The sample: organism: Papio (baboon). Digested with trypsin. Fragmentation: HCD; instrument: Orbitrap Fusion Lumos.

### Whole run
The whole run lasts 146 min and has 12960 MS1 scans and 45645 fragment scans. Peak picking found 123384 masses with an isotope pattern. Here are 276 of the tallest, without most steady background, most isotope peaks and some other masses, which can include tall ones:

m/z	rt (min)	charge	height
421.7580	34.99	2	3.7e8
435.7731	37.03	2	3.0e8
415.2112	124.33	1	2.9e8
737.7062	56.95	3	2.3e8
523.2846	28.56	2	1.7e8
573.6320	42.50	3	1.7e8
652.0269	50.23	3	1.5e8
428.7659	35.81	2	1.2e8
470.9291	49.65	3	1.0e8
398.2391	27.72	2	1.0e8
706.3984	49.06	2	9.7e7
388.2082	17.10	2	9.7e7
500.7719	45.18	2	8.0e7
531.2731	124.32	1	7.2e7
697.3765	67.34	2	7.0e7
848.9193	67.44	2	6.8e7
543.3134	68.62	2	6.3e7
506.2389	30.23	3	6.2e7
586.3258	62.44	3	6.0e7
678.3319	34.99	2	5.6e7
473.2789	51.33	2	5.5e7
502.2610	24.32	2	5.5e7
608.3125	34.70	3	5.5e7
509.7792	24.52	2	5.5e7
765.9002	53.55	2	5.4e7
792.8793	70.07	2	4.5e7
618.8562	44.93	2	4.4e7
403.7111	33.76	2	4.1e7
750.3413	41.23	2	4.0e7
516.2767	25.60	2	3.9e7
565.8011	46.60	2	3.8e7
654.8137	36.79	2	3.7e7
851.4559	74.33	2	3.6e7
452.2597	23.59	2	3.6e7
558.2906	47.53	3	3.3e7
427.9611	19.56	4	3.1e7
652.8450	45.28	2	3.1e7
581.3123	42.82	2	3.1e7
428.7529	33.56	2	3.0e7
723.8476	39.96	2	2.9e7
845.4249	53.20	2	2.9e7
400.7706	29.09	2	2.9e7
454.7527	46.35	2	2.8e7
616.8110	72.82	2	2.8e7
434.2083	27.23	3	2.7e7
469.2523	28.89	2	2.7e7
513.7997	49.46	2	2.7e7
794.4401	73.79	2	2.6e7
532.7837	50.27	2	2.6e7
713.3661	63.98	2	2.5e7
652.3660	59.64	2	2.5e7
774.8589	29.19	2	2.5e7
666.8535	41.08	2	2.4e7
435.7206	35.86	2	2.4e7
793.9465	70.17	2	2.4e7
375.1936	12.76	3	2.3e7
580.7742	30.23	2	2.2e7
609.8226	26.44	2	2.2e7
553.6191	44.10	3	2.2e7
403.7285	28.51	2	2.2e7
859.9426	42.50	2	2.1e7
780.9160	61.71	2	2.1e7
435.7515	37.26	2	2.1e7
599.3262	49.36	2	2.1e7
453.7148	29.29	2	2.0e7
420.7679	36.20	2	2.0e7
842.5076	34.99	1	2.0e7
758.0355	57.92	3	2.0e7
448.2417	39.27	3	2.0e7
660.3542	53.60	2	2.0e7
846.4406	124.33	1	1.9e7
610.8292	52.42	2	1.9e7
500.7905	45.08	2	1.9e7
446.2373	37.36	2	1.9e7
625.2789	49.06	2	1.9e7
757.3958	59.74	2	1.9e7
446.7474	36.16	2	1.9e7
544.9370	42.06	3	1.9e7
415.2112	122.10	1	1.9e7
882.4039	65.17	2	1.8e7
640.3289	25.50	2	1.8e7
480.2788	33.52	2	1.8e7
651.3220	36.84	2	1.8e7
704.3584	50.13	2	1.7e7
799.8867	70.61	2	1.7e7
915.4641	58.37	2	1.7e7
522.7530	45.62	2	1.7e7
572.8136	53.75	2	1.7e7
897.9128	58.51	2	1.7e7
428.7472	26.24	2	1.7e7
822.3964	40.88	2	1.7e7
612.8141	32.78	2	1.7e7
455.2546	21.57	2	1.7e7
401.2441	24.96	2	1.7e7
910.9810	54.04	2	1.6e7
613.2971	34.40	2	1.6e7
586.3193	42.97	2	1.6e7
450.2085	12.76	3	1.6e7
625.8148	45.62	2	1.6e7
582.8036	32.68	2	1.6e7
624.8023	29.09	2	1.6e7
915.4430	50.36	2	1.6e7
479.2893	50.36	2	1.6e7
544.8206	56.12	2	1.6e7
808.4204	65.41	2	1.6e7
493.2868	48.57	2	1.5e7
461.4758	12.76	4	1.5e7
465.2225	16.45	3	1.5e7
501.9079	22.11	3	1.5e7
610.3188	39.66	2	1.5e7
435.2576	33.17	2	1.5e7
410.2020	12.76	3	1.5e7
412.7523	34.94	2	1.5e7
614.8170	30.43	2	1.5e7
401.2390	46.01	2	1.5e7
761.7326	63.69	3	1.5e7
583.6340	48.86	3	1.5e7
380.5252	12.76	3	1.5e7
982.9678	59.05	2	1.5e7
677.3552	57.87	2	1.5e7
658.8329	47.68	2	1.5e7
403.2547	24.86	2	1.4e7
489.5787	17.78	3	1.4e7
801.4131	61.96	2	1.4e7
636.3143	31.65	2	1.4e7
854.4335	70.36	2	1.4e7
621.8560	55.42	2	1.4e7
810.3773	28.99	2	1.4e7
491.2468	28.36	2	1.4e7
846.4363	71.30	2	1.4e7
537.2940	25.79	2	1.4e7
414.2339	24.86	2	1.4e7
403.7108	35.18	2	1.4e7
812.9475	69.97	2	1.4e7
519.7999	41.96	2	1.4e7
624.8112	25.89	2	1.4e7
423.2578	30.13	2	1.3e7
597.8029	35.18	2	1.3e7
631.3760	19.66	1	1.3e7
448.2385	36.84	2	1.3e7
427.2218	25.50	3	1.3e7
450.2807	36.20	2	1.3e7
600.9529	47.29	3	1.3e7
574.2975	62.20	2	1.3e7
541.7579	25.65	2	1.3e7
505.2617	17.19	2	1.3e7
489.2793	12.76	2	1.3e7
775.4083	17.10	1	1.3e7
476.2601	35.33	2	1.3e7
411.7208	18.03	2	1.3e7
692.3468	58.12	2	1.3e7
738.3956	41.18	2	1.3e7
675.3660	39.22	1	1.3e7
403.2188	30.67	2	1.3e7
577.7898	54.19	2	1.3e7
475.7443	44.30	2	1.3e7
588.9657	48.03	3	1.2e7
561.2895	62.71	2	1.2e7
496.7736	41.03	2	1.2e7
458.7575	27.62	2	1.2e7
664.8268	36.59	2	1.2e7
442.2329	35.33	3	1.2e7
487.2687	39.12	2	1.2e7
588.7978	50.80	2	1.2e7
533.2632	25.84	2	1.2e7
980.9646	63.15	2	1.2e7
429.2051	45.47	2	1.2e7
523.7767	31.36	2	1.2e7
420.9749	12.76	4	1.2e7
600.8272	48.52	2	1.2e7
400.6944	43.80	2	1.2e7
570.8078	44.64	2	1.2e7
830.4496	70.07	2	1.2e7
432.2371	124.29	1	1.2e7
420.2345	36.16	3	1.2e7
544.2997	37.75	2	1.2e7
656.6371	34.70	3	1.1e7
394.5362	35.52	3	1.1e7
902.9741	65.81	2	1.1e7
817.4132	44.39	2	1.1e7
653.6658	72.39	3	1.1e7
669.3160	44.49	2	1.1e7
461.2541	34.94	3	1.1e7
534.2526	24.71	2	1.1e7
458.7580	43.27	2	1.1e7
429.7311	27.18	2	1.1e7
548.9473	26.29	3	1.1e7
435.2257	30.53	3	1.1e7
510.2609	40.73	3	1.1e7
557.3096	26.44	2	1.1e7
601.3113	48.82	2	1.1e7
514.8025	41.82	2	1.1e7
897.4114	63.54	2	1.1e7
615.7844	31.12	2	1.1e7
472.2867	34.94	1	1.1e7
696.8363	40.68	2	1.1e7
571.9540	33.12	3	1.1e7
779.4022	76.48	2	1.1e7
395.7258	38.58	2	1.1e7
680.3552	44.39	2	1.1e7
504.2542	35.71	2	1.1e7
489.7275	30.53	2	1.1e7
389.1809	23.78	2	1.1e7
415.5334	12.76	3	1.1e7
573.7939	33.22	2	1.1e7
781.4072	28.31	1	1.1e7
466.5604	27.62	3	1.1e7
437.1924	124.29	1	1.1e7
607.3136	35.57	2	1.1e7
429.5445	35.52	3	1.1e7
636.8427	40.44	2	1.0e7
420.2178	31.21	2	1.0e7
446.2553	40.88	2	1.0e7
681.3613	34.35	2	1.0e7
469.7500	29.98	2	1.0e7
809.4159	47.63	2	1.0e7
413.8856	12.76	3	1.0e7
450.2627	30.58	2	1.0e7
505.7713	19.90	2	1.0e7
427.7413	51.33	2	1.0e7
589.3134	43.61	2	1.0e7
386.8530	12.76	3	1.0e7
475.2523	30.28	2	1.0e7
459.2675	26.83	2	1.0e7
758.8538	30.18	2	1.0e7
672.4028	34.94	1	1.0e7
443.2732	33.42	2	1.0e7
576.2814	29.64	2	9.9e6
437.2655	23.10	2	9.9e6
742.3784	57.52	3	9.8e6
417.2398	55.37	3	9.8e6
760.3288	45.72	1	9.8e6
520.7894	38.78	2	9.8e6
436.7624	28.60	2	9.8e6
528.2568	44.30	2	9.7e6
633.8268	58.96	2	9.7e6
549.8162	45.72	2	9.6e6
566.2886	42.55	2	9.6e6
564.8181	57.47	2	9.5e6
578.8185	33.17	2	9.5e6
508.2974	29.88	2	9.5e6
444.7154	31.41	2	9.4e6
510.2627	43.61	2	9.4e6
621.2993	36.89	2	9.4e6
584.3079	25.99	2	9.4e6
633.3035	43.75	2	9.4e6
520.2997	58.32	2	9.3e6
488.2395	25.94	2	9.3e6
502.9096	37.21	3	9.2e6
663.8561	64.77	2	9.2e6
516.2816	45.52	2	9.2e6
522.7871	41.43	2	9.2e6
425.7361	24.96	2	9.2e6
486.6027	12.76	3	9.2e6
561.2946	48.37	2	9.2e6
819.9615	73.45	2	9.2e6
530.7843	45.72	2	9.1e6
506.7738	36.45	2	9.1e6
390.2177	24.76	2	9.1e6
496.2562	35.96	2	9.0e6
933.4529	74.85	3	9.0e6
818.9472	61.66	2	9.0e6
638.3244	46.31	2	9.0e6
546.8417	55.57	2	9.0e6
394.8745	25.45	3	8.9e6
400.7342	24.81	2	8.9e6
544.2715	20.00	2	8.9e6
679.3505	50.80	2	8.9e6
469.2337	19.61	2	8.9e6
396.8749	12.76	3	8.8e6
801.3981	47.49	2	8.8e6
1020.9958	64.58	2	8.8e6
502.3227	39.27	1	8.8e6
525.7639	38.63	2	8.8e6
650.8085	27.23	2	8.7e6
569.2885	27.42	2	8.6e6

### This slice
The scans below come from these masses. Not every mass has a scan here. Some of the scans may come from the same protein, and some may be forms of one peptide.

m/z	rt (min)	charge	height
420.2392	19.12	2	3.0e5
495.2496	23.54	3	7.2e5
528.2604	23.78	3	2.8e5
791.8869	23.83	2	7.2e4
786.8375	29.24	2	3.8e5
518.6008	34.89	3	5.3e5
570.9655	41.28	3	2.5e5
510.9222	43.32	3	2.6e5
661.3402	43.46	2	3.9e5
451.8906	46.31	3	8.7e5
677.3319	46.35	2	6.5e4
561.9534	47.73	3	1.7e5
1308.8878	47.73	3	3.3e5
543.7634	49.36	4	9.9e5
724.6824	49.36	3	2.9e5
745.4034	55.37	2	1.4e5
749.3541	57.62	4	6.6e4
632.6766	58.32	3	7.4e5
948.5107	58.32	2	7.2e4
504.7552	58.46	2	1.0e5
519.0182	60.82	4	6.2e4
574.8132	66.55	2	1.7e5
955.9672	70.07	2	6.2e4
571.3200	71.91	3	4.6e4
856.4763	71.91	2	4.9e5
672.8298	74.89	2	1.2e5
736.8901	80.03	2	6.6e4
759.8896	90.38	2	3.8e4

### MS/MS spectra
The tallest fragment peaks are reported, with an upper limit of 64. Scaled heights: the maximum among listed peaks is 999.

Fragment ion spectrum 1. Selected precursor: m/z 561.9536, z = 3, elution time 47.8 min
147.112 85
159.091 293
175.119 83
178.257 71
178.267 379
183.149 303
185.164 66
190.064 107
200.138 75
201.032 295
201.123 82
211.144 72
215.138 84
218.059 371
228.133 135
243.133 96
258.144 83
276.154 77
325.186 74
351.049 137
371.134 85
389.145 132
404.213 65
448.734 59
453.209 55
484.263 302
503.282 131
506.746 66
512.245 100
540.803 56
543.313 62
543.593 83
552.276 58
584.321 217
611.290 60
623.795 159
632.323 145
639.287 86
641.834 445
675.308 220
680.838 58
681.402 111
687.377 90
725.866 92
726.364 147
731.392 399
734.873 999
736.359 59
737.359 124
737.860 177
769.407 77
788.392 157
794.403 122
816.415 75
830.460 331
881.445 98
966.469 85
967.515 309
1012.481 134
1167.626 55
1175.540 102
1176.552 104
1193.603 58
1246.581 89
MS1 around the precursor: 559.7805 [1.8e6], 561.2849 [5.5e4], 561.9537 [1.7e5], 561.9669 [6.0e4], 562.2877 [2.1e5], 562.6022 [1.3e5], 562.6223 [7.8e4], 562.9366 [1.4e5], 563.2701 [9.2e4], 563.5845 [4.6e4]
Marked peaks: y1+ +R (175.12), y4+ +SSY (512.25), y5+ +Y (675.31), y6+ +I (788.39), y8+ +SH (1012.48), y8++ (506.75), y9+ +Y (1175.54), y10+ +A (1246.58), y10++ (623.80), y12++ +NI (737.36), b2+ +PL (211.14), b3+ +N (325.19), b8++ (448.73), a2+ (183.15), y12++ isotope (737.86), y9+ isotope (1176.55)
Sequence: PLNIAYSHIYSSYR
Chance of being right: 99%
Source protein: Cytoplasmic FMR1-interacting protein (CYFIP2, A0A2I3LE50, Papio anubis)

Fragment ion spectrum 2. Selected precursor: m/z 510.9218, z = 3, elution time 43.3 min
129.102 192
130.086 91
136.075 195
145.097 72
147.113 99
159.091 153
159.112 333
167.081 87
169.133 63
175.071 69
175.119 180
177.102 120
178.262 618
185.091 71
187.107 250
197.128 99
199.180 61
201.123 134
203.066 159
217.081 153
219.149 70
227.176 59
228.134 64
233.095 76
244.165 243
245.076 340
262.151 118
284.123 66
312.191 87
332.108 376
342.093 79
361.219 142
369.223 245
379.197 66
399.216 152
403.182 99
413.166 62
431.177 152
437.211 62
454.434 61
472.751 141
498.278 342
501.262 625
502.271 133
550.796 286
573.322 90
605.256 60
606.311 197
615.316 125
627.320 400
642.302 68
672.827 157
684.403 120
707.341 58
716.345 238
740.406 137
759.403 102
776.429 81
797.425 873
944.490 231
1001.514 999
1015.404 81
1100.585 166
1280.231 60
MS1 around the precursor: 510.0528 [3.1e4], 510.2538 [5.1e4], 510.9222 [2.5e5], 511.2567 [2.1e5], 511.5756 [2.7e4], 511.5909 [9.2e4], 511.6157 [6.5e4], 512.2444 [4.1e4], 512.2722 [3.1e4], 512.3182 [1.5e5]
Marked peaks: y1+ +R (175.12), y2+ +S (262.15), y3+ +V (361.22), y4+ +H (498.28), y5+ +E (627.32), y6+ +L (740.41), y7+ +G (797.43), y7++ (399.22), y8+ +F (944.49), y8++ (472.75), y9+ +G (1001.51), y9++ (501.26), y10+ +V (1100.59), y10++ (550.80), y11++ +E (615.32), y12++ +D (672.83), y13++ +S (716.35), b2+ +VS (187.11), b4+ +DE (431.18), y11-H2O++ (606.31), y13-H2O++ (707.34), b3-H2O+ (284.12), b4-H2O+ (413.17), a2+ (159.11), a4+ (403.18), internal SD-CO (175.07), internal SD (203.07), internal DE-CO (217.08), internal DE (245.08), internal SDE (332.11), internal GLEH (437.21)
Sequence: VSDEVGFGLEHVSR
Chance of being right: 99%
Source protein: Phosphofurin acidic cluster sorting protein 1 (PACS1, A0A2I3N9U9, Papio anubis)

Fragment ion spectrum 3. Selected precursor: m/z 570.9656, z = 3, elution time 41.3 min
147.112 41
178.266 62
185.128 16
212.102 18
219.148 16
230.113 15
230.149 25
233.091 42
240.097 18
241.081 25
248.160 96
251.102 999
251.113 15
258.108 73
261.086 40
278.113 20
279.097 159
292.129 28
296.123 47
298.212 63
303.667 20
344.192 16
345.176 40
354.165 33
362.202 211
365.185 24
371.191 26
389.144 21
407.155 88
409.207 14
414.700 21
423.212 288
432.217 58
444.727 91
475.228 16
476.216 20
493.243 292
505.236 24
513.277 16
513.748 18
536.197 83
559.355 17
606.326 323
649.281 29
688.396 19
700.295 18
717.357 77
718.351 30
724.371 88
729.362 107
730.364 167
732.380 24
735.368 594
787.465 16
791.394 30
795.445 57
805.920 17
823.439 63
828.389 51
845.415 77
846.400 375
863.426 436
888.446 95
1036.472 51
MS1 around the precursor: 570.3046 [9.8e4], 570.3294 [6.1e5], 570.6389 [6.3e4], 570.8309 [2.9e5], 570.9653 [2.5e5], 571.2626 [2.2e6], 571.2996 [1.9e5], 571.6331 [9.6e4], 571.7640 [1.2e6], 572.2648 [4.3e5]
Marked peaks: y1+ +K (147.11), y7+ (791.39), y8+ +P (888.45), y8++ (444.73), b5+ (513.28), b8+ +GPG (724.37), b9+ +V (823.44), a9+ (795.45)
Sequence: RAEGVGPGVPGEVEMVK
Chance of being right: 90%
Source protein: Mitogen-activated protein kinase (MAPK3, A0A096NHR1, Papio anubis)

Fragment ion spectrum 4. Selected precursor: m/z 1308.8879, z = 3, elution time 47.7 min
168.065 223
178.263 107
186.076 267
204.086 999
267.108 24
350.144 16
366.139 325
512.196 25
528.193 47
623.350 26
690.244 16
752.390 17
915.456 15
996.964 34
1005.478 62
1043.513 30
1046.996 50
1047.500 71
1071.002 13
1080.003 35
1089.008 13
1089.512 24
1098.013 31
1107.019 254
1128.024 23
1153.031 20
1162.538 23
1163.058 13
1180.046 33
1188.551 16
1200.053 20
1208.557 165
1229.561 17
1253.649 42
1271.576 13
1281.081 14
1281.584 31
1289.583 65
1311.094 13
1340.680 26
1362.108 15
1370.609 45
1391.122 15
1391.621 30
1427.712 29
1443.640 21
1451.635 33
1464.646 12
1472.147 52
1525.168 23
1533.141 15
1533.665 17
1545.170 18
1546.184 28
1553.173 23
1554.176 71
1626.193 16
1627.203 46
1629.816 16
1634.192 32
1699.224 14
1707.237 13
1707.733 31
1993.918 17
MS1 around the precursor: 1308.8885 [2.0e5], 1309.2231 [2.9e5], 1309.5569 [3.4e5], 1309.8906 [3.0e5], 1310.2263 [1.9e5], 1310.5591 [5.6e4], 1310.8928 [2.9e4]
Marked peaks: y5+ (623.35), y6+ +E (752.39), y7+ +Y (915.46), y8+ +Q (1043.51), y10+ +PI (1253.65), y11+ +S (1340.68), y12+ +S (1427.71), y14+ +TT (1629.82), b2+ +HE (267.11), HexNAc-2H2O (168.07), HexNAc-H2O (186.08), HexNAc (204.09), HexHexNAc (366.14), HexHexNAcFuc (512.20), Hex2HexNAc (528.19), Y0++ (1005.48), Y1++ (1107.02), Y1+Fuc++ (1180.05), Y2++ (1208.56), Y2+Fuc++ (1281.58), Y3++ (1289.58), Y5++ (1451.64)
Sequence: HENTTSSPIQYEFSLTR with an N-glycan of about 1915 Da, composition not settled
Chance of being right: 90%
Source protein: Thy-1 membrane glycoprotein (THY1, A0A096N7S0, Papio anubis)

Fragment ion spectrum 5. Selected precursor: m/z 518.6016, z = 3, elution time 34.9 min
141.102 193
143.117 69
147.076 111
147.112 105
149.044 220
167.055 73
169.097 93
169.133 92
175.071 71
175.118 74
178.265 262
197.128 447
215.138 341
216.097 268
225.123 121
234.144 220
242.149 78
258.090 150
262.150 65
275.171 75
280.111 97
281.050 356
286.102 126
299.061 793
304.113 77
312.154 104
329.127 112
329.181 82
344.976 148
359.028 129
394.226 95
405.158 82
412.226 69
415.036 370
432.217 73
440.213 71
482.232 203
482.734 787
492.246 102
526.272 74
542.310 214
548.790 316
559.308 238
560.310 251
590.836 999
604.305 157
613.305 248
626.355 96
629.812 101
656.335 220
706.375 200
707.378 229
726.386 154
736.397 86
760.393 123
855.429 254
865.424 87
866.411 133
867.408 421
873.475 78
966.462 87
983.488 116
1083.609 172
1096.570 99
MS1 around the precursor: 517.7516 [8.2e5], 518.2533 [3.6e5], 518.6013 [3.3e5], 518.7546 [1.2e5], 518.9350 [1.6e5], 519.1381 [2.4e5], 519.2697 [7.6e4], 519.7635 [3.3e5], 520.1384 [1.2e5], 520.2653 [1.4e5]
Marked peaks: y1+ +K (147.11), y2+ +Q (275.17), y3+ +H (412.23), y4+ +N (526.27), y5+ +S (613.31), y6+ +L (726.39), y7+ +E (855.43), y8+ +Q (983.49), y8++ (492.25), y9+ +L (1096.57), y9++ (548.79), y11++ +SQ (656.34), y8-NH3+ (966.46), y10-NH3++ (604.31), b2-H2O+ (225.12), b3-H2O+ (312.15), b4-H2O+ (440.21), a2+ (215.14), internal LSQ (329.18)
Sequence: ELSQLQELSNHQK
Chance of being right: 99%
Source protein: Kinesin-like protein (KIF5C, A0A2I3MTQ7, Papio anubis)

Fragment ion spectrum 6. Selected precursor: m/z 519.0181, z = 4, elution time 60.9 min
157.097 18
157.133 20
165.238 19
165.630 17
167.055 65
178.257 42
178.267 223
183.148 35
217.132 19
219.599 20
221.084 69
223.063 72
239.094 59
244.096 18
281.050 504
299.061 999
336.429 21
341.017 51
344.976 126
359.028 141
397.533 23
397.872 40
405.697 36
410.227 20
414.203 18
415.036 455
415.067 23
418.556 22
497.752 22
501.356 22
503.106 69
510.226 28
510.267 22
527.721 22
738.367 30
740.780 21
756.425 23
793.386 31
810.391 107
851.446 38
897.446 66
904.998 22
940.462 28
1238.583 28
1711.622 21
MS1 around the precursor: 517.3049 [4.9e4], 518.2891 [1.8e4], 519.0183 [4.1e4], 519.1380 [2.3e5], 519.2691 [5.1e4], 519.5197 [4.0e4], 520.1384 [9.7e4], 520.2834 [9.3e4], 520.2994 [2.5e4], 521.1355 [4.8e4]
Marked peaks: y6+ (810.39), y6++ (405.70), b2+ +GV (157.10), b8+ (793.39), b9+ +F (940.46)
Sequence: GVSSPDHIFLPIPNWEHK
Chance of being right: 60%
Source protein: Integrin alpha-V (ITGAV, A0A2I3N2W4, Papio anubis), if the peptide is right

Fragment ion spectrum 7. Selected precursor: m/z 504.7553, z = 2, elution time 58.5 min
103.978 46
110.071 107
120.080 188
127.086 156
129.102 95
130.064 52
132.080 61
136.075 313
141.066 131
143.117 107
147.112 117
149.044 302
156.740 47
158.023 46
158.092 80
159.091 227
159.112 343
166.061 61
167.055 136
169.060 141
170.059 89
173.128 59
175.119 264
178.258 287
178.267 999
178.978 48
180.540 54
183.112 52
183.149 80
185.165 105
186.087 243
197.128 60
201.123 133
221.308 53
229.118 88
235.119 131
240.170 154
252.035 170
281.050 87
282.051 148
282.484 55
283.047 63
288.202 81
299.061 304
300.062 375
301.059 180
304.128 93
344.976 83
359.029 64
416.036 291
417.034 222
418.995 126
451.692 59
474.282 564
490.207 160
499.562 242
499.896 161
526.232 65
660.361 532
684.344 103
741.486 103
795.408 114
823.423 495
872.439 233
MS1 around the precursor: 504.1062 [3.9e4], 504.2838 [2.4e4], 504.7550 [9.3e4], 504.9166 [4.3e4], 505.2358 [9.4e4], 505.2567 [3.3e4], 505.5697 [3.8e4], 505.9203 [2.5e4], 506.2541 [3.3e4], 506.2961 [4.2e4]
Marked peaks: y1+ +R (175.12), y2+ +L (288.20), y3+ +W (474.28), y4+ +W (660.36), y5+ +Y (823.42), b2+ +AN (186.09), b2-NH3+ (169.06), a2+ (158.09), Imm-Y (136.08), Imm-W (159.09)
Sequence: ANYWWLR
Chance of being right: 99%
Source protein: Bifunctional purine biosynthesis protein ATIC (ATIC, A0A096NWB8, Papio anubis)

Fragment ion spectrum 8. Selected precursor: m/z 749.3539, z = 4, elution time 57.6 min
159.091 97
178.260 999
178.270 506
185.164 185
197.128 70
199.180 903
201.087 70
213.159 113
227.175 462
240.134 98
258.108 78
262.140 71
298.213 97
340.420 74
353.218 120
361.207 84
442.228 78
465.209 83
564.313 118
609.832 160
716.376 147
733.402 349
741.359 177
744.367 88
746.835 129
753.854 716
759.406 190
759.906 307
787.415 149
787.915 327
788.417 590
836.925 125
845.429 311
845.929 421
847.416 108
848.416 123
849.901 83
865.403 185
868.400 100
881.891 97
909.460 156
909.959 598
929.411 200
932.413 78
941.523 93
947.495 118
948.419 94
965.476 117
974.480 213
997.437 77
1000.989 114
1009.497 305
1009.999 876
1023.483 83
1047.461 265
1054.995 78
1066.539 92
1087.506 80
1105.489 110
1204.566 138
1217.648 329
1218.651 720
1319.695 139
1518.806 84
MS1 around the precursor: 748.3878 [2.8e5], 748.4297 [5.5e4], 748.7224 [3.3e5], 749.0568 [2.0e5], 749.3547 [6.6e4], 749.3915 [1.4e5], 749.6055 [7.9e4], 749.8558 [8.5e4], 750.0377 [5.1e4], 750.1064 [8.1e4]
Marked peaks: y2+ +DK (262.14), y3+ +V (361.21), y8+ (847.42), y10+ +EE (1105.49), y11+ +V (1204.57), y13++ +C(+57.02)Q (746.84), y16++ +EEL (932.41), y18++ +TE (1047.46), b6+ (733.40), y10-H2O+ (1087.51), b6-NH3+ (716.38), b17-H2O++ (1000.99)
Sequence: KFPVFNPATEEELC(+57.02)QVEEGDKADVDK
Chance of being right: 90%
Source protein: aldehyde dehydrogenase (NAD(+)) (ALDH1A1, A0A096P1S4, Papio anubis)

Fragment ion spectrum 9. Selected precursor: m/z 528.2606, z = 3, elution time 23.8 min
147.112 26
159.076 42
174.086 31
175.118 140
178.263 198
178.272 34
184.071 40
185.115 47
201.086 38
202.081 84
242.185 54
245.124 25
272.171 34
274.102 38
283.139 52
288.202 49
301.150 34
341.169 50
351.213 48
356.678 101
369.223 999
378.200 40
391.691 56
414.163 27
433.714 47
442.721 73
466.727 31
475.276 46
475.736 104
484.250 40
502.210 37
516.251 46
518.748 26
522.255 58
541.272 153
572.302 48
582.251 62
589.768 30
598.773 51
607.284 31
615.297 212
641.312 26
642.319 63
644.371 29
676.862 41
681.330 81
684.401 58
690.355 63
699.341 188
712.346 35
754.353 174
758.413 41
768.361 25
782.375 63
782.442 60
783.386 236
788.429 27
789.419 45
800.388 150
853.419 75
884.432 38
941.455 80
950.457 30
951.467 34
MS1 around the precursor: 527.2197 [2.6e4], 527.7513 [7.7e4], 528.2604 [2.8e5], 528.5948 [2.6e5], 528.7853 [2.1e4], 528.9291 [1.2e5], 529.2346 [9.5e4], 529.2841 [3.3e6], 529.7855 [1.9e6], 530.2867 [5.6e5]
Marked peaks: y1+ +R (175.12), y2+ +P (272.17), y3+ +P (369.22), y3++ (185.12), y4+ +D (484.25), y5+ +G (541.27), y6+ +T (642.32), y7+ +G (699.34), y8+ +T (800.39), b2+ +LK (242.19), b5+ +EED (615.30), b6+ +P (712.35), b6++ (356.68), b7+ +A (783.39), b8+ +T (884.43), b8++ (442.72), b9+ +G (941.46), y3-H2O+ (351.21), y7-H2O+ (681.33), y7-H2O++ (341.17), y8-H2O+ (782.38), y8-H2O++ (391.69), y9-H2O+ (853.42), y10-H2O++ (475.74), b8-H2O++ (433.71), b12-H2O++ (598.77), parent-H2O+++ (522.26), internal TG (159.08), internal TGD (274.10), internal KEED (502.21)
Sequence: LKEEDPATGTGDPPR
Chance of being right: 99%
Source protein: Ubiquitin carboxyl-terminal hydrolase (USP5, A0A096NXI9, Papio anubis)

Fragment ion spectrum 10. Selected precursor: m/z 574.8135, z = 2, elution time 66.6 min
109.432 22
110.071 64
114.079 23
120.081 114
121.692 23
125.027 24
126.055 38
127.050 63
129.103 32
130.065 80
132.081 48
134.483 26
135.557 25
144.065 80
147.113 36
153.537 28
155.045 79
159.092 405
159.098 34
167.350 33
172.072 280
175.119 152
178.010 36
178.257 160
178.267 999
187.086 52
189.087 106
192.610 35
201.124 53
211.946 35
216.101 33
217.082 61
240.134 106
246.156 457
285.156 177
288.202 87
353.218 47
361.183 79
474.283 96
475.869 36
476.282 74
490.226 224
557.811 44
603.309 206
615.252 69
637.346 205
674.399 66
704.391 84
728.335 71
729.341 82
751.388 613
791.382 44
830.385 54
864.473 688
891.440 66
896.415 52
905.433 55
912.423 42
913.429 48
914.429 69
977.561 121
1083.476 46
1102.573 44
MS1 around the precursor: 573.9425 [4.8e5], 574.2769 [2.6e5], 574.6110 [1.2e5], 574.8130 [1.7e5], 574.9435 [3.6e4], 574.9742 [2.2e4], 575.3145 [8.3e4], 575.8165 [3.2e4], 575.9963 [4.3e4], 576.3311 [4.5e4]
Marked peaks: y1+ +R (175.12), y2+ +I (288.20), y3+ +W (474.28), y4+ +Y (637.35), y5+ +N (751.39), y6+ +L (864.47), y7+ +I (977.56), b2+ +GN (172.07), b3+ +I (285.16), b2-NH3+ (155.05), Imm-W (159.09)
Sequence: GNILNYWIR
Chance of being right: 99%
Source protein: Transmembrane protein 126A (TMEM126A, A0A096N341, Papio anubis)
Probable second peptide in the scan: DTFNHLTTWLEDAR/3 at m/z 573.61, with b2+ (217.08), y2+ (246.16), y3+ (361.18), y4+ (490.23), y5+ (603.31), b5+ (615.25), b6+ (728.34)

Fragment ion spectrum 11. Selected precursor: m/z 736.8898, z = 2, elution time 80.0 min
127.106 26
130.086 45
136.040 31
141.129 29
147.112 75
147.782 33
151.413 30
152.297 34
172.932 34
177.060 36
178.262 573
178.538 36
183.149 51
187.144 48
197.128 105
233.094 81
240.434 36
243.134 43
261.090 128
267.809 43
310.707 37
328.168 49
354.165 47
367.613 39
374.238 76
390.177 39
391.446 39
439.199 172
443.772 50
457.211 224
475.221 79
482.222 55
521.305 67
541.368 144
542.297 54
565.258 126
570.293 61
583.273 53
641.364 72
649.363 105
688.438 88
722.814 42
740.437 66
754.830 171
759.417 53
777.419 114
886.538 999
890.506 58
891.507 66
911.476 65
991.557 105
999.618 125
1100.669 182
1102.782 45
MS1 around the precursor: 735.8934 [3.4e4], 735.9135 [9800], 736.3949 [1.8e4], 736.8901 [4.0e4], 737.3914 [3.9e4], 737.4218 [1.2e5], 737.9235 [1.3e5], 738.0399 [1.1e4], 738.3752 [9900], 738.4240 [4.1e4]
Marked peaks: y1+ +K (147.11), y3+ +NI (374.24), y4+ +F (521.31), y5+ +Q (649.36), y6+ +Q (777.42), y7+ +L (890.51), y8+ +T (991.56), b3+ +(-17.03)-QLE (354.17), b4+ +Q (482.22), b5+ +T (583.27), y1-NH3+ (130.09), b5-H2O+ (565.26), a2+ (197.13), y7+ isotope (891.51)
Sequence: (-17.03)-QLEQTLQQFNIK
Chance of being right: 99%
Source protein: ARF interacting protein 2 (ARFIP2, A0A2I3MRN4, Papio anubis)
Probable second peptide in the scan: EMLTLPTFPVVVK/2 at m/z 737.42, with b2+ (261.09), b4+ (475.22), y5+ (541.37), y6+ (688.44), y8+ (886.54), y9+ (999.62), y10+ (1100.67)

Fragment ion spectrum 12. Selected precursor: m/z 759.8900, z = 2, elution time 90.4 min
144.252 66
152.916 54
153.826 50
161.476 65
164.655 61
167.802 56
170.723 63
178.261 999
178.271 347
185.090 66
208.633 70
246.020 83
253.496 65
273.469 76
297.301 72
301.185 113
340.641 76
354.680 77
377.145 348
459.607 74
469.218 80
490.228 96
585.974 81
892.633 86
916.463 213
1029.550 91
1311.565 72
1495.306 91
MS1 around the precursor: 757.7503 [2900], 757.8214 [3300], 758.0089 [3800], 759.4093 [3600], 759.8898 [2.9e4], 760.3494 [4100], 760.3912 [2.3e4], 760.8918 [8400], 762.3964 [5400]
Marked peaks: y7+ (916.46), y8+ +I (1029.55), b3+ +M(+15.99)TQ (377.15), b4+ +L (490.23), b2-CH4SO+ (185.09)
Sequence: M(+15.99)TQLILKHM(+15.99)ESR
Chance of being right: 90%
Source protein: 17beta-estradiol 17-dehydrogenase (HSD17B3, A0A096P266, Papio anubis)

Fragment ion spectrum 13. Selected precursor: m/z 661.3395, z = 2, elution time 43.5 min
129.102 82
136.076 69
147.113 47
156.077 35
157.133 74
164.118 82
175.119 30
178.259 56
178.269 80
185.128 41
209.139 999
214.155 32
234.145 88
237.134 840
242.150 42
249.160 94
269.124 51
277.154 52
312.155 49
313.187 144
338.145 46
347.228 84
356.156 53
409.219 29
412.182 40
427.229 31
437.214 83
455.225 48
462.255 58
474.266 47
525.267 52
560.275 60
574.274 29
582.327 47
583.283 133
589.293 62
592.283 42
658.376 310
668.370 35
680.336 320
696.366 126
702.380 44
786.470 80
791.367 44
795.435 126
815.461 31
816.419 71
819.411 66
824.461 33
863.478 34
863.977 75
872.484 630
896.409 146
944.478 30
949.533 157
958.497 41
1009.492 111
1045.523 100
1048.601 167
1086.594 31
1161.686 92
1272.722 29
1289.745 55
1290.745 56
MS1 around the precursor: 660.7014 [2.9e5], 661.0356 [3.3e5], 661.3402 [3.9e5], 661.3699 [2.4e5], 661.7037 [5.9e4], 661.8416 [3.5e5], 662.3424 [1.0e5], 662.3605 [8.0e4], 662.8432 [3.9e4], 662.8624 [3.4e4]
Marked peaks: y1+ +H (156.08), y5+ (583.28), y6+ +P (680.34), y8+ +SE (896.41), y9+ +L (1009.49), b2+ +AL (185.13), b3+ +Q (313.19), y7-H2O+ (791.37), y10-H2O++ (560.28), a2+ (157.13)
Sequence: ALQLSEPGQEIH
Chance of being right: 98%
Source protein: Transmembrane protein 126A (TMEM126A, A0A096N341, Papio anubis)
Probable second peptide in the scan: HVPGGGSVQIVYKPVDLSK/3 at m/z 660.70, with y1+ (147.11), y2+ (234.15), b2+ (237.13), y3+ (347.23), y4+ (462.26), b7+ (592.28), y6+ (658.38), y7+ (786.47), b9+ (819.41), y8+ (949.53), y9+ (1048.60), y10+ (1161.69), y11+ (1289.75)

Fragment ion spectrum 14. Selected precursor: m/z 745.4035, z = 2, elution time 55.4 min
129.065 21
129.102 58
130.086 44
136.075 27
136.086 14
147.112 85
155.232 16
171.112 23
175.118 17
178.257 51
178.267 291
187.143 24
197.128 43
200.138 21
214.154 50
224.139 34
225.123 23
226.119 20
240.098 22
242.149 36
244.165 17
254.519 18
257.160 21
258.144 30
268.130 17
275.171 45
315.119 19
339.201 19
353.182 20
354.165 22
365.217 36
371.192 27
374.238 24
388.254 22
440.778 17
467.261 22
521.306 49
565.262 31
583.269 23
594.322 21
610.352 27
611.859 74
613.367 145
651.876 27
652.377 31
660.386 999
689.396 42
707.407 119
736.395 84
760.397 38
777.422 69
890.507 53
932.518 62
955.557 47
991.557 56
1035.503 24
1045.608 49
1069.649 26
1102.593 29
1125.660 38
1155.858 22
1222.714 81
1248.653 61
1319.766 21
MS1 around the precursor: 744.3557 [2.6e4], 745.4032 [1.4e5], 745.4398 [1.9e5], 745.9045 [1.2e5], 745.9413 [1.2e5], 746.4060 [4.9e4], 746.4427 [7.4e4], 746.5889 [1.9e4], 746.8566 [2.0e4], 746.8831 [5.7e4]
Against scan 11, this peptide measures about 17.03 Da heavier. The peaks in common include scan 11's y1+, y3+, y4+, y6+, y7+ and y8+. Shifted by that mass: scan 11's b3+ to 371.19.
Marked peaks: y1+ +K (147.11), y3+ +NI (374.24), y4+ +F (521.31), y6+ +QQ (777.42), y7+ +L (890.51), y8+ +T (991.56), y10+ +EQ (1248.65), b2+ +QL (242.15), b3+ +E (371.19), y1-H2O+ (129.10), y1-NH3+ (130.09), y6-NH3+ (760.40), y9-NH3+ (1102.59), b2-H2O+ (224.14), b2-NH3+ (225.12), b3-H2O+ (353.18), b3-NH3+ (354.17), b5-NH3+ (583.27), a2+ (214.15), parent-H2O++ (736.40)
Sequence: QLEQTLQQFNIK
Chance of being right: 99%
Source protein: ARF interacting protein 2 (ARFIP2, A0A2I3MRN4, Papio anubis)

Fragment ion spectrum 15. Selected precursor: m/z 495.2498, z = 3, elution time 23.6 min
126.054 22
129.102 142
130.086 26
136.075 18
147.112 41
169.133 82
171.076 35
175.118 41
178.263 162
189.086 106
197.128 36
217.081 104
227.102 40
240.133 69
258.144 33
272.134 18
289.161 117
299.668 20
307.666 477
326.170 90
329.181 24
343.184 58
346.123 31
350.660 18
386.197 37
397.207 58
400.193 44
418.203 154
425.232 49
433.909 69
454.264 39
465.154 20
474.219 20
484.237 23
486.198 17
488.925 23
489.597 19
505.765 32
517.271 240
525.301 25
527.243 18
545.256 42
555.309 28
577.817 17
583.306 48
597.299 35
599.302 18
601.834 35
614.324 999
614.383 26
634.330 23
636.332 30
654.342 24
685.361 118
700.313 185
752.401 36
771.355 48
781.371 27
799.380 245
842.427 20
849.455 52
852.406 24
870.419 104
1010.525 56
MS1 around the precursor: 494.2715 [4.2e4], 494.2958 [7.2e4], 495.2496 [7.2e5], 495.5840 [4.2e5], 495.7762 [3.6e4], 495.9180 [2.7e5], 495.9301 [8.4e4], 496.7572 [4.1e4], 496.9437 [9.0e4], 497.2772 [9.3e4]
Marked peaks: y1+ +R (175.12), y5+ (517.27), y12++ (634.33), b2+ +SE (217.08), a2+ (189.09)
Sequence: SEPPVSEQLDVAGR
Chance of being right: 80%
Alternatives: SEPPVSEQLVDAGR (10%)
These differ by one swap of neighbours.
Source protein: Phosphofurin acidic cluster sorting protein 1 (PACS1, A0A2I3N9U9, Papio anubis), if the peptide is right

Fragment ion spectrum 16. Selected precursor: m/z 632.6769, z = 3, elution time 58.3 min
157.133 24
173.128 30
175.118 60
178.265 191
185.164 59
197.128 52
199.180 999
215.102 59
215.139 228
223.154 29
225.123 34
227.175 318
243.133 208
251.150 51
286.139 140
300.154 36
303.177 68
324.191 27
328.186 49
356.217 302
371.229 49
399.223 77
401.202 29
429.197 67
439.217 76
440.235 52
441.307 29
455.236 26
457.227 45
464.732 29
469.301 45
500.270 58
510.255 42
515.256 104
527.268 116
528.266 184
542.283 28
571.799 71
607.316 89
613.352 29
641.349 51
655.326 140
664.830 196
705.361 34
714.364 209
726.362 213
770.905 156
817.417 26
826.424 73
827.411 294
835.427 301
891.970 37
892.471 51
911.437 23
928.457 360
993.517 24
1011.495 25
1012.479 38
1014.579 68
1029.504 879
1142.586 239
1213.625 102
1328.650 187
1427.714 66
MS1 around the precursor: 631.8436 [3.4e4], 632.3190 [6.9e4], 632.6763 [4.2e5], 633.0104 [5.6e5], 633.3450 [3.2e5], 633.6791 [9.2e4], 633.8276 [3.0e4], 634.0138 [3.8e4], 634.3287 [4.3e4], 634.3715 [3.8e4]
Marked peaks: y1+ +R (175.12), y2+ +Q (303.18), y3+ +H (440.24), y4+ +S (527.27), y5+ +Q (655.33), y6+ +A (726.36), y7+ +T (827.41), y8+ +T (928.46), y8++ (464.73), y9+ +T (1029.50), y9++ (515.26), y10+ +I (1142.59), y10++ (571.80), y11+ +A (1213.63), y11++ (607.32), y12+ +D (1328.65), y12++ (664.83), y13+ +V (1427.71), y13++ (714.36), y14++ +I (770.91), y15++ +E (835.43), y16++ +I (891.97), b2+ +II (227.18), b3+ +E (356.22), b4+ +I (469.30), y8-NH3+ (911.44), y9-H2O+ (1011.50), y9-NH3+ (1012.48), y13-H2O++ (705.36), y15-H2O++ (826.42), a2+ (199.18), a4+ (441.31), internal IT-H2O (197.13), internal VD (215.10), internal IT (215.14), internal IE-H2O (225.12), internal IE (243.13), internal VDA (286.14), internal DAI (300.15), internal IVD (328.19), internal IVDA (399.22), internal DAIT (401.20), internal EIVD (457.23), y16++ isotope (892.47)
Sequence: IIEIVDAITTTAQSHQR
Chance of being right: 99%
Source protein: ATP-dependent 6-phosphofructokinase (PFKM, A0A096N5N7, Papio anubis)

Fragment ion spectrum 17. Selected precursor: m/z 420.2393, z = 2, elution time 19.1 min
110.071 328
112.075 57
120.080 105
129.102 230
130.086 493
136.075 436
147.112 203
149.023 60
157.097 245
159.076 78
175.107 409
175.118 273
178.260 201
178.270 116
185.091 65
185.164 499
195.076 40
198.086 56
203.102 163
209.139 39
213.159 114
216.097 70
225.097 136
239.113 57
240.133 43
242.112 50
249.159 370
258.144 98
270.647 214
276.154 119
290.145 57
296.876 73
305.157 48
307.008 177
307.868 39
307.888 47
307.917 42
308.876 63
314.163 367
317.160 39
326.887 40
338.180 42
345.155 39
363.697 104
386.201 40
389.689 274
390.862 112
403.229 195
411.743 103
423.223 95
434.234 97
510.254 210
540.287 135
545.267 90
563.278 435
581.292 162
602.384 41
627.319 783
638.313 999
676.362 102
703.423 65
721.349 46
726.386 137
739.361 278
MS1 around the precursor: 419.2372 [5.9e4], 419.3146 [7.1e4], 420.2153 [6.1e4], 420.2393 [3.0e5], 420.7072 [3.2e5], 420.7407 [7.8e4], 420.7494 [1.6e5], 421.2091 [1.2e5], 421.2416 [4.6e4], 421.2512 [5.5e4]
Marked peaks: y1+ +R (175.12), y2+ +D (290.15), y3+ +L (403.23), y4+ +H (540.29), y4++ (270.65), y5+ +S (627.32), y5++ (314.16), y6+ +V (726.39), y6++ (363.70), b2+ +LV (213.16), y3-NH3+ (386.20), y5-H2O++ (305.16), a2+ (185.16), internal SHL (338.18), Imm-H (110.07)
Sequence: LVSHLDR
Chance of being right: 99%
Source protein: Probable proton-coupled zinc antiporter SLC30A3 (SLC30A3, A0A2I3N9Q5, Papio anubis)

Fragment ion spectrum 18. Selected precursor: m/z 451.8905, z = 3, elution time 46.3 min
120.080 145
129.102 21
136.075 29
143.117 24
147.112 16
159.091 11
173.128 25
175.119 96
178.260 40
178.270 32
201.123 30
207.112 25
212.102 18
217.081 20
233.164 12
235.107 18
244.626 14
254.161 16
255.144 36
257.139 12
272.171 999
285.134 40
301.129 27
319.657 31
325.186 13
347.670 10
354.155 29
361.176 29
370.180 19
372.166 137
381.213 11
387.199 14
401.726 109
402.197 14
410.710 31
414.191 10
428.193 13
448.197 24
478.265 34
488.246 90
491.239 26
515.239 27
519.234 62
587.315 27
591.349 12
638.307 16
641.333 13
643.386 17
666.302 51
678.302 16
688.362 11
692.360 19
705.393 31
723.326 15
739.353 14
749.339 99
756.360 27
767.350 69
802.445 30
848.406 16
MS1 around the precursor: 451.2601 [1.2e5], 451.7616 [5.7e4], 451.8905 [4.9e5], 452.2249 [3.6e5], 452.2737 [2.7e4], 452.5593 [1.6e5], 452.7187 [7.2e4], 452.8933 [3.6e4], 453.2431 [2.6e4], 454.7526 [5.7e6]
Marked peaks: y1+ +R (175.12), y2+ +P (272.17), y3+ +D (387.20), y4+ +T (488.25), y4++ (244.63), y5+ +V (587.32), y6+ +T (688.36), b2+ +AY (235.11), b3+ +H (372.17), b4+ +F (519.23), b5+ +F (666.30), b6+ +T (767.35), y2-H2O+ (254.16), y2-NH3+ (255.14), b3-H2O+ (354.16), b6-H2O+ (749.34), b7-H2O+ (848.41), a2+ (207.11), a4+ (491.24), a5+ (638.31), a6+ (739.35), internal TV-CO (173.13), internal TV (201.12), internal TD (217.08), internal HF-CO (257.14), internal HF (285.13), internal YH (301.13), internal YHF (448.20), Imm-F (120.08), Imm-Y (136.08)
Sequence: AYHFFTVTDPR
Chance of being right: 99%
Source protein: Sidoreflexin (SFXN1, A0A096N463, Papio anubis)

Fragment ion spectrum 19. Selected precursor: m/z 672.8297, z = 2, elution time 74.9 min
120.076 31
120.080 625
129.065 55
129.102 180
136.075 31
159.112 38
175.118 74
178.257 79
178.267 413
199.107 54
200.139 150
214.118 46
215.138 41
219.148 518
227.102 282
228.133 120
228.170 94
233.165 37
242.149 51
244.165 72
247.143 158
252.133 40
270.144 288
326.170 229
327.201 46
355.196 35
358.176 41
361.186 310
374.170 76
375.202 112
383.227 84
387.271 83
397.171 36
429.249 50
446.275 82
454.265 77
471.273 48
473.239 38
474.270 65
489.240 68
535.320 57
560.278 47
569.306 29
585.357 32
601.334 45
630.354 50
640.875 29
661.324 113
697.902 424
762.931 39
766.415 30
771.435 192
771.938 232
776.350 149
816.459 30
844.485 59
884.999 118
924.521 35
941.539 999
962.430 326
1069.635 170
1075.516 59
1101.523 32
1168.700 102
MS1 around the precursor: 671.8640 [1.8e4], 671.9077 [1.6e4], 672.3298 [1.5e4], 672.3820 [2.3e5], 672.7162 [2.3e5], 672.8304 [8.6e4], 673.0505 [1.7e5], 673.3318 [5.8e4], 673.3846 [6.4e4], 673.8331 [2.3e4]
Marked peaks: y1+ +R (175.12), y4+ +GQE (489.24), y5+ +A (560.28), y6+ +T (661.32), y7+ +D (776.35), y8+ +W (962.43), y9+ +L (1075.52), b2+ +(+27.99)-LQ (270.14), b3+ +L (383.23), b4+ +W (569.31), b2-H2O+ (252.13), a2+ (242.15)
Sequence: (+27.99)-LQLWDTAGQER
Chance of being right: 45%
Alternatives: (+27.99)-LQIWDTAGQER (45%)
Leucine and isoleucine cannot be told apart here.
Source protein: small monomeric GTPase (RAB1A, A0A2I3MW09, Papio anubis)

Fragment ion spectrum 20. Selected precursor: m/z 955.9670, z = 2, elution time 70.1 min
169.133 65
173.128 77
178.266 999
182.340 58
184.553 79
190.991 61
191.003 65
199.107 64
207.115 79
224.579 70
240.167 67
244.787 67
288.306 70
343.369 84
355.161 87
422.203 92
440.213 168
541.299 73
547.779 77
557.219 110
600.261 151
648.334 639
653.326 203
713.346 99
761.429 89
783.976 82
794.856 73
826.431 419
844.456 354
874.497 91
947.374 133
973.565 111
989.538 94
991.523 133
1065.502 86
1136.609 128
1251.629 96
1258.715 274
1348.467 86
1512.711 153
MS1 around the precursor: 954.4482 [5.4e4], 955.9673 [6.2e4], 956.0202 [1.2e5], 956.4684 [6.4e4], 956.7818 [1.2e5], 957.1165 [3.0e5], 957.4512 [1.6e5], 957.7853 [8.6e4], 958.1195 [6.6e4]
Marked peaks: y6+ (761.43), y8+ +EV (989.54), y9+ +F (1136.61), y10+ +D (1251.63), y12+ +C(+57.02)T (1512.71), a2+ (173.13)
Sequence: SIPTC(+57.02)TDFEVTQFPLR
Chance of being right: 90%
Source protein: SPARC-like protein 1 (SPARCL1, A0A2I3LC44, Papio anubis)

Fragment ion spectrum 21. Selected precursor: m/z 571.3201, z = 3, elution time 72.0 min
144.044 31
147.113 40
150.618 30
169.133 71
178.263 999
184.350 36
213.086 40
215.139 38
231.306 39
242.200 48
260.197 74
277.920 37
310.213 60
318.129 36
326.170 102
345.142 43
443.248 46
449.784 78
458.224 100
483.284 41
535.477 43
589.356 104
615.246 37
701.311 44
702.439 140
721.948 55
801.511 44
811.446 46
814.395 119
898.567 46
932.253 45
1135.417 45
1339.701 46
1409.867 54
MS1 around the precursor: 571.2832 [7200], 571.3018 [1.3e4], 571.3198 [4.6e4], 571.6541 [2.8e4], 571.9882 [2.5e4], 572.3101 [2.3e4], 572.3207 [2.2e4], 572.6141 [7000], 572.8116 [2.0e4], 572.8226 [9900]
Marked peaks: y1+ +K (147.11), y2+ +L (260.20), y5+ +LTD (589.36), y6+ +L (702.44), y7+ +V (801.51), y8+ +P (898.57), y8++ (449.78), b7+ (701.31), b8+ +L (814.40), internal LPV (310.21), internal PDL (326.17), internal LLTD (443.25)
Sequence: (+42.01)-SSSGKPDLPVLLTDLK
Chance of being right: 90%
Source protein: aldehyde dehydrogenase (NAD(+)) (ALDH1A1, A0A096P1S4, Papio anubis)

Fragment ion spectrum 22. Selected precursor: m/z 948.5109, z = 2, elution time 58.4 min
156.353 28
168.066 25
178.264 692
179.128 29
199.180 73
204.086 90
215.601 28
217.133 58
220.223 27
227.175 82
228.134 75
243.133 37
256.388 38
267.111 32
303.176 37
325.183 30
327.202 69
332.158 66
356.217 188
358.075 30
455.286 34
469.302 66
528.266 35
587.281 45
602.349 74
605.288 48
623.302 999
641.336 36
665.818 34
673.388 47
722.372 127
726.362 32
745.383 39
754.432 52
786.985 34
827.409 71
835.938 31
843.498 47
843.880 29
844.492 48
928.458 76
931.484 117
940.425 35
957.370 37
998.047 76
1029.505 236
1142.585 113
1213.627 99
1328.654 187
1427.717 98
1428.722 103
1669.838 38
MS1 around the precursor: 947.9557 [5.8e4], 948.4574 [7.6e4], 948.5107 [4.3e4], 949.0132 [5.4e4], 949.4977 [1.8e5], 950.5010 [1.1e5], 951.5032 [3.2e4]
The same neutral mass as scan 16, in a different charge state and at about the same time. Shared peaks include that scan's y6+, y7+, y8+, y9+, y10+, y11+, y12+ and y13+.
Marked peaks: y2+ +QR (303.18), y6+ (726.36), y7+ +T (827.41), y8+ +T (928.46), y9+ +T (1029.51), y10+ +I (1142.59), y11+ +A (1213.63), y12+ +D (1328.65), y13+ +V (1427.72), y15+ +EI (1669.84), b2+ +II (227.18), b3+ +E (356.22), b4+ +I (469.30), b7+ +VDA (754.43), a2+ (199.18), internal IEIV (455.29), y13+ isotope (1428.72)
Sequence: IIEIVDAITTTAQSHQR
Chance of being right: 99%
Source protein: ATP-dependent 6-phosphofructokinase (PFKM, A0A096N5N7, Papio anubis)

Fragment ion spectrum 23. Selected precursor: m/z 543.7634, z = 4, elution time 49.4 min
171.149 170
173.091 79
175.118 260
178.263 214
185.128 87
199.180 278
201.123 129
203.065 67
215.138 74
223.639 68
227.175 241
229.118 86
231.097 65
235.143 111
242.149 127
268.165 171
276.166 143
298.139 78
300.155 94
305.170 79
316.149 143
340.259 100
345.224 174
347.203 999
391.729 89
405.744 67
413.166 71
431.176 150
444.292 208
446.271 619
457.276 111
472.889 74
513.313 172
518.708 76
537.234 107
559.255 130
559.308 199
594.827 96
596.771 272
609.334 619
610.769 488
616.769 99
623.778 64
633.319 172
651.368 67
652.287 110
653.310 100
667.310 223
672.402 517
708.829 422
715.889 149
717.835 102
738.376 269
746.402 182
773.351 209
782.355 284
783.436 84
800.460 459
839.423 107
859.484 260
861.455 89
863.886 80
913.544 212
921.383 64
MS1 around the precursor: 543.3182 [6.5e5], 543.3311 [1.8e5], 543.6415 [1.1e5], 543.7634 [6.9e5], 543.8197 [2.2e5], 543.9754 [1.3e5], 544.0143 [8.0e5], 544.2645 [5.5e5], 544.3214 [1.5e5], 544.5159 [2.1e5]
Marked peaks: y1+ +R (175.12), y2+ +T (276.17), y3+ +A (347.20), y4+ +V (446.27), y4++ (223.64), y5+ +Y (609.33), y5++ (305.17), y6+ +E (738.38), y7+ +T (839.42), b2+ +IA (185.13), b3+ +D (300.16), b10++ (537.23), b11++ +F (610.77), b12++ +L (667.31), b13++ +T (717.84), b14++ +E (782.36), b15++ +Y (863.89), b13-H2O++ (708.83), b14-H2O++ (773.35), internal LT (215.14), internal TE (231.10), internal ADPE (413.17)
Sequence: IADPEHDHTGFLTEYVATR
Chance of being right: 99%
Source protein: Mitogen-activated protein kinase (MAPK3, A0A096NHR1, Papio anubis)
Probable second peptide in the scan: ATLQEVVGIR/2 at m/z 543.32, with b2+ (173.09), y3+ (345.22), y4+ (444.29), y6+ (672.40), y7+ (800.46), y8+ (913.54)

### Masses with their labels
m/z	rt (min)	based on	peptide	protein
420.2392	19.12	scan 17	LVSHLDR	SLC30A3
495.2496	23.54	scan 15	SEPPVSEQLDVAGR (uncertain)	PACS1, if the peptide is right
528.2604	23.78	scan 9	LKEEDPATGTGDPPR	USP5
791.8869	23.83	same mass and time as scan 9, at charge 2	LKEEDPATGTGDPPR	USP5
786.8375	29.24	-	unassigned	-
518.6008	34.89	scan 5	ELSQLQELSNHQK	KIF5C
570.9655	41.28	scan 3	RAEGVGPGVPGEVEMVK	MAPK3
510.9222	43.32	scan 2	VSDEVGFGLEHVSR	PACS1
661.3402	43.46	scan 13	ALQLSEPGQEIH	TMEM126A
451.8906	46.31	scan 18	AYHFFTVTDPR	SFXN1
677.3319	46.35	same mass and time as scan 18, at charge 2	AYHFFTVTDPR	SFXN1
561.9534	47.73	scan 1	PLNIAYSHIYSSYR	CYFIP2
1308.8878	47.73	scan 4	HENTTSSPIQYEFSLTR carrying about 1915 Da of N-glycan of unsettled composition	THY1
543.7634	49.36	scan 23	IADPEHDHTGFLTEYVATR	MAPK3
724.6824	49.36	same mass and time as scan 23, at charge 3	IADPEHDHTGFLTEYVATR	MAPK3
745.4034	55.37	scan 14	QLEQTLQQFNIK	ARFIP2
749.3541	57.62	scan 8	KFPVFNPATEEELC(+57.02)QVEEGDKADVDK	ALDH1A1
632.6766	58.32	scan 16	IIEIVDAITTTAQSHQR	PFKM
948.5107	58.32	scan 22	IIEIVDAITTTAQSHQR	PFKM
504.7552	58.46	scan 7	ANYWWLR	ATIC
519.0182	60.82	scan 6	GVSSPDHIFLPIPNWEHK (uncertain)	ITGAV, if the peptide is right
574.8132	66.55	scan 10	GNILNYWIR	TMEM126A
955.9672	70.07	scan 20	SIPTC(+57.02)TDFEVTQFPLR	SPARCL1
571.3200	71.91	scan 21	(+42.01)-SSSGKPDLPVLLTDLK	ALDH1A1
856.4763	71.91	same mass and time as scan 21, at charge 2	(+42.01)-SSSGKPDLPVLLTDLK	ALDH1A1
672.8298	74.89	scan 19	(+27.99)-LQLWDTAGQER (I or L uncertain)	RAB1A
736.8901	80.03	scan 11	(-17.03)-QLEQTLQQFNIK	ARFIP2
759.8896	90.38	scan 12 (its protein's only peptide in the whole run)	M(+15.99)TQLILKHM(+15.99)ESR	HSD17B3 (rests on one peptide)

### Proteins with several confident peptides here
- Scans 3 and 23: 2 peptides of Mitogen-activated protein kinase (MAPK3, A0A096NHR1, Papio anubis). These scans cover residues 16-32 and 190-208 of its 379 residues.
- Scans 8 and 21: 2 peptides of aldehyde dehydrogenase (NAD(+)) (ALDH1A1, A0A096P1S4, Papio anubis). These scans cover residues 51-66 and 86-111 of its 550 residues.
- Scans 10 and 13: 2 peptides of Transmembrane protein 126A (TMEM126A, A0A096N341, Papio anubis). These scans cover residues 142-150 and 184-195 of its 195 residues.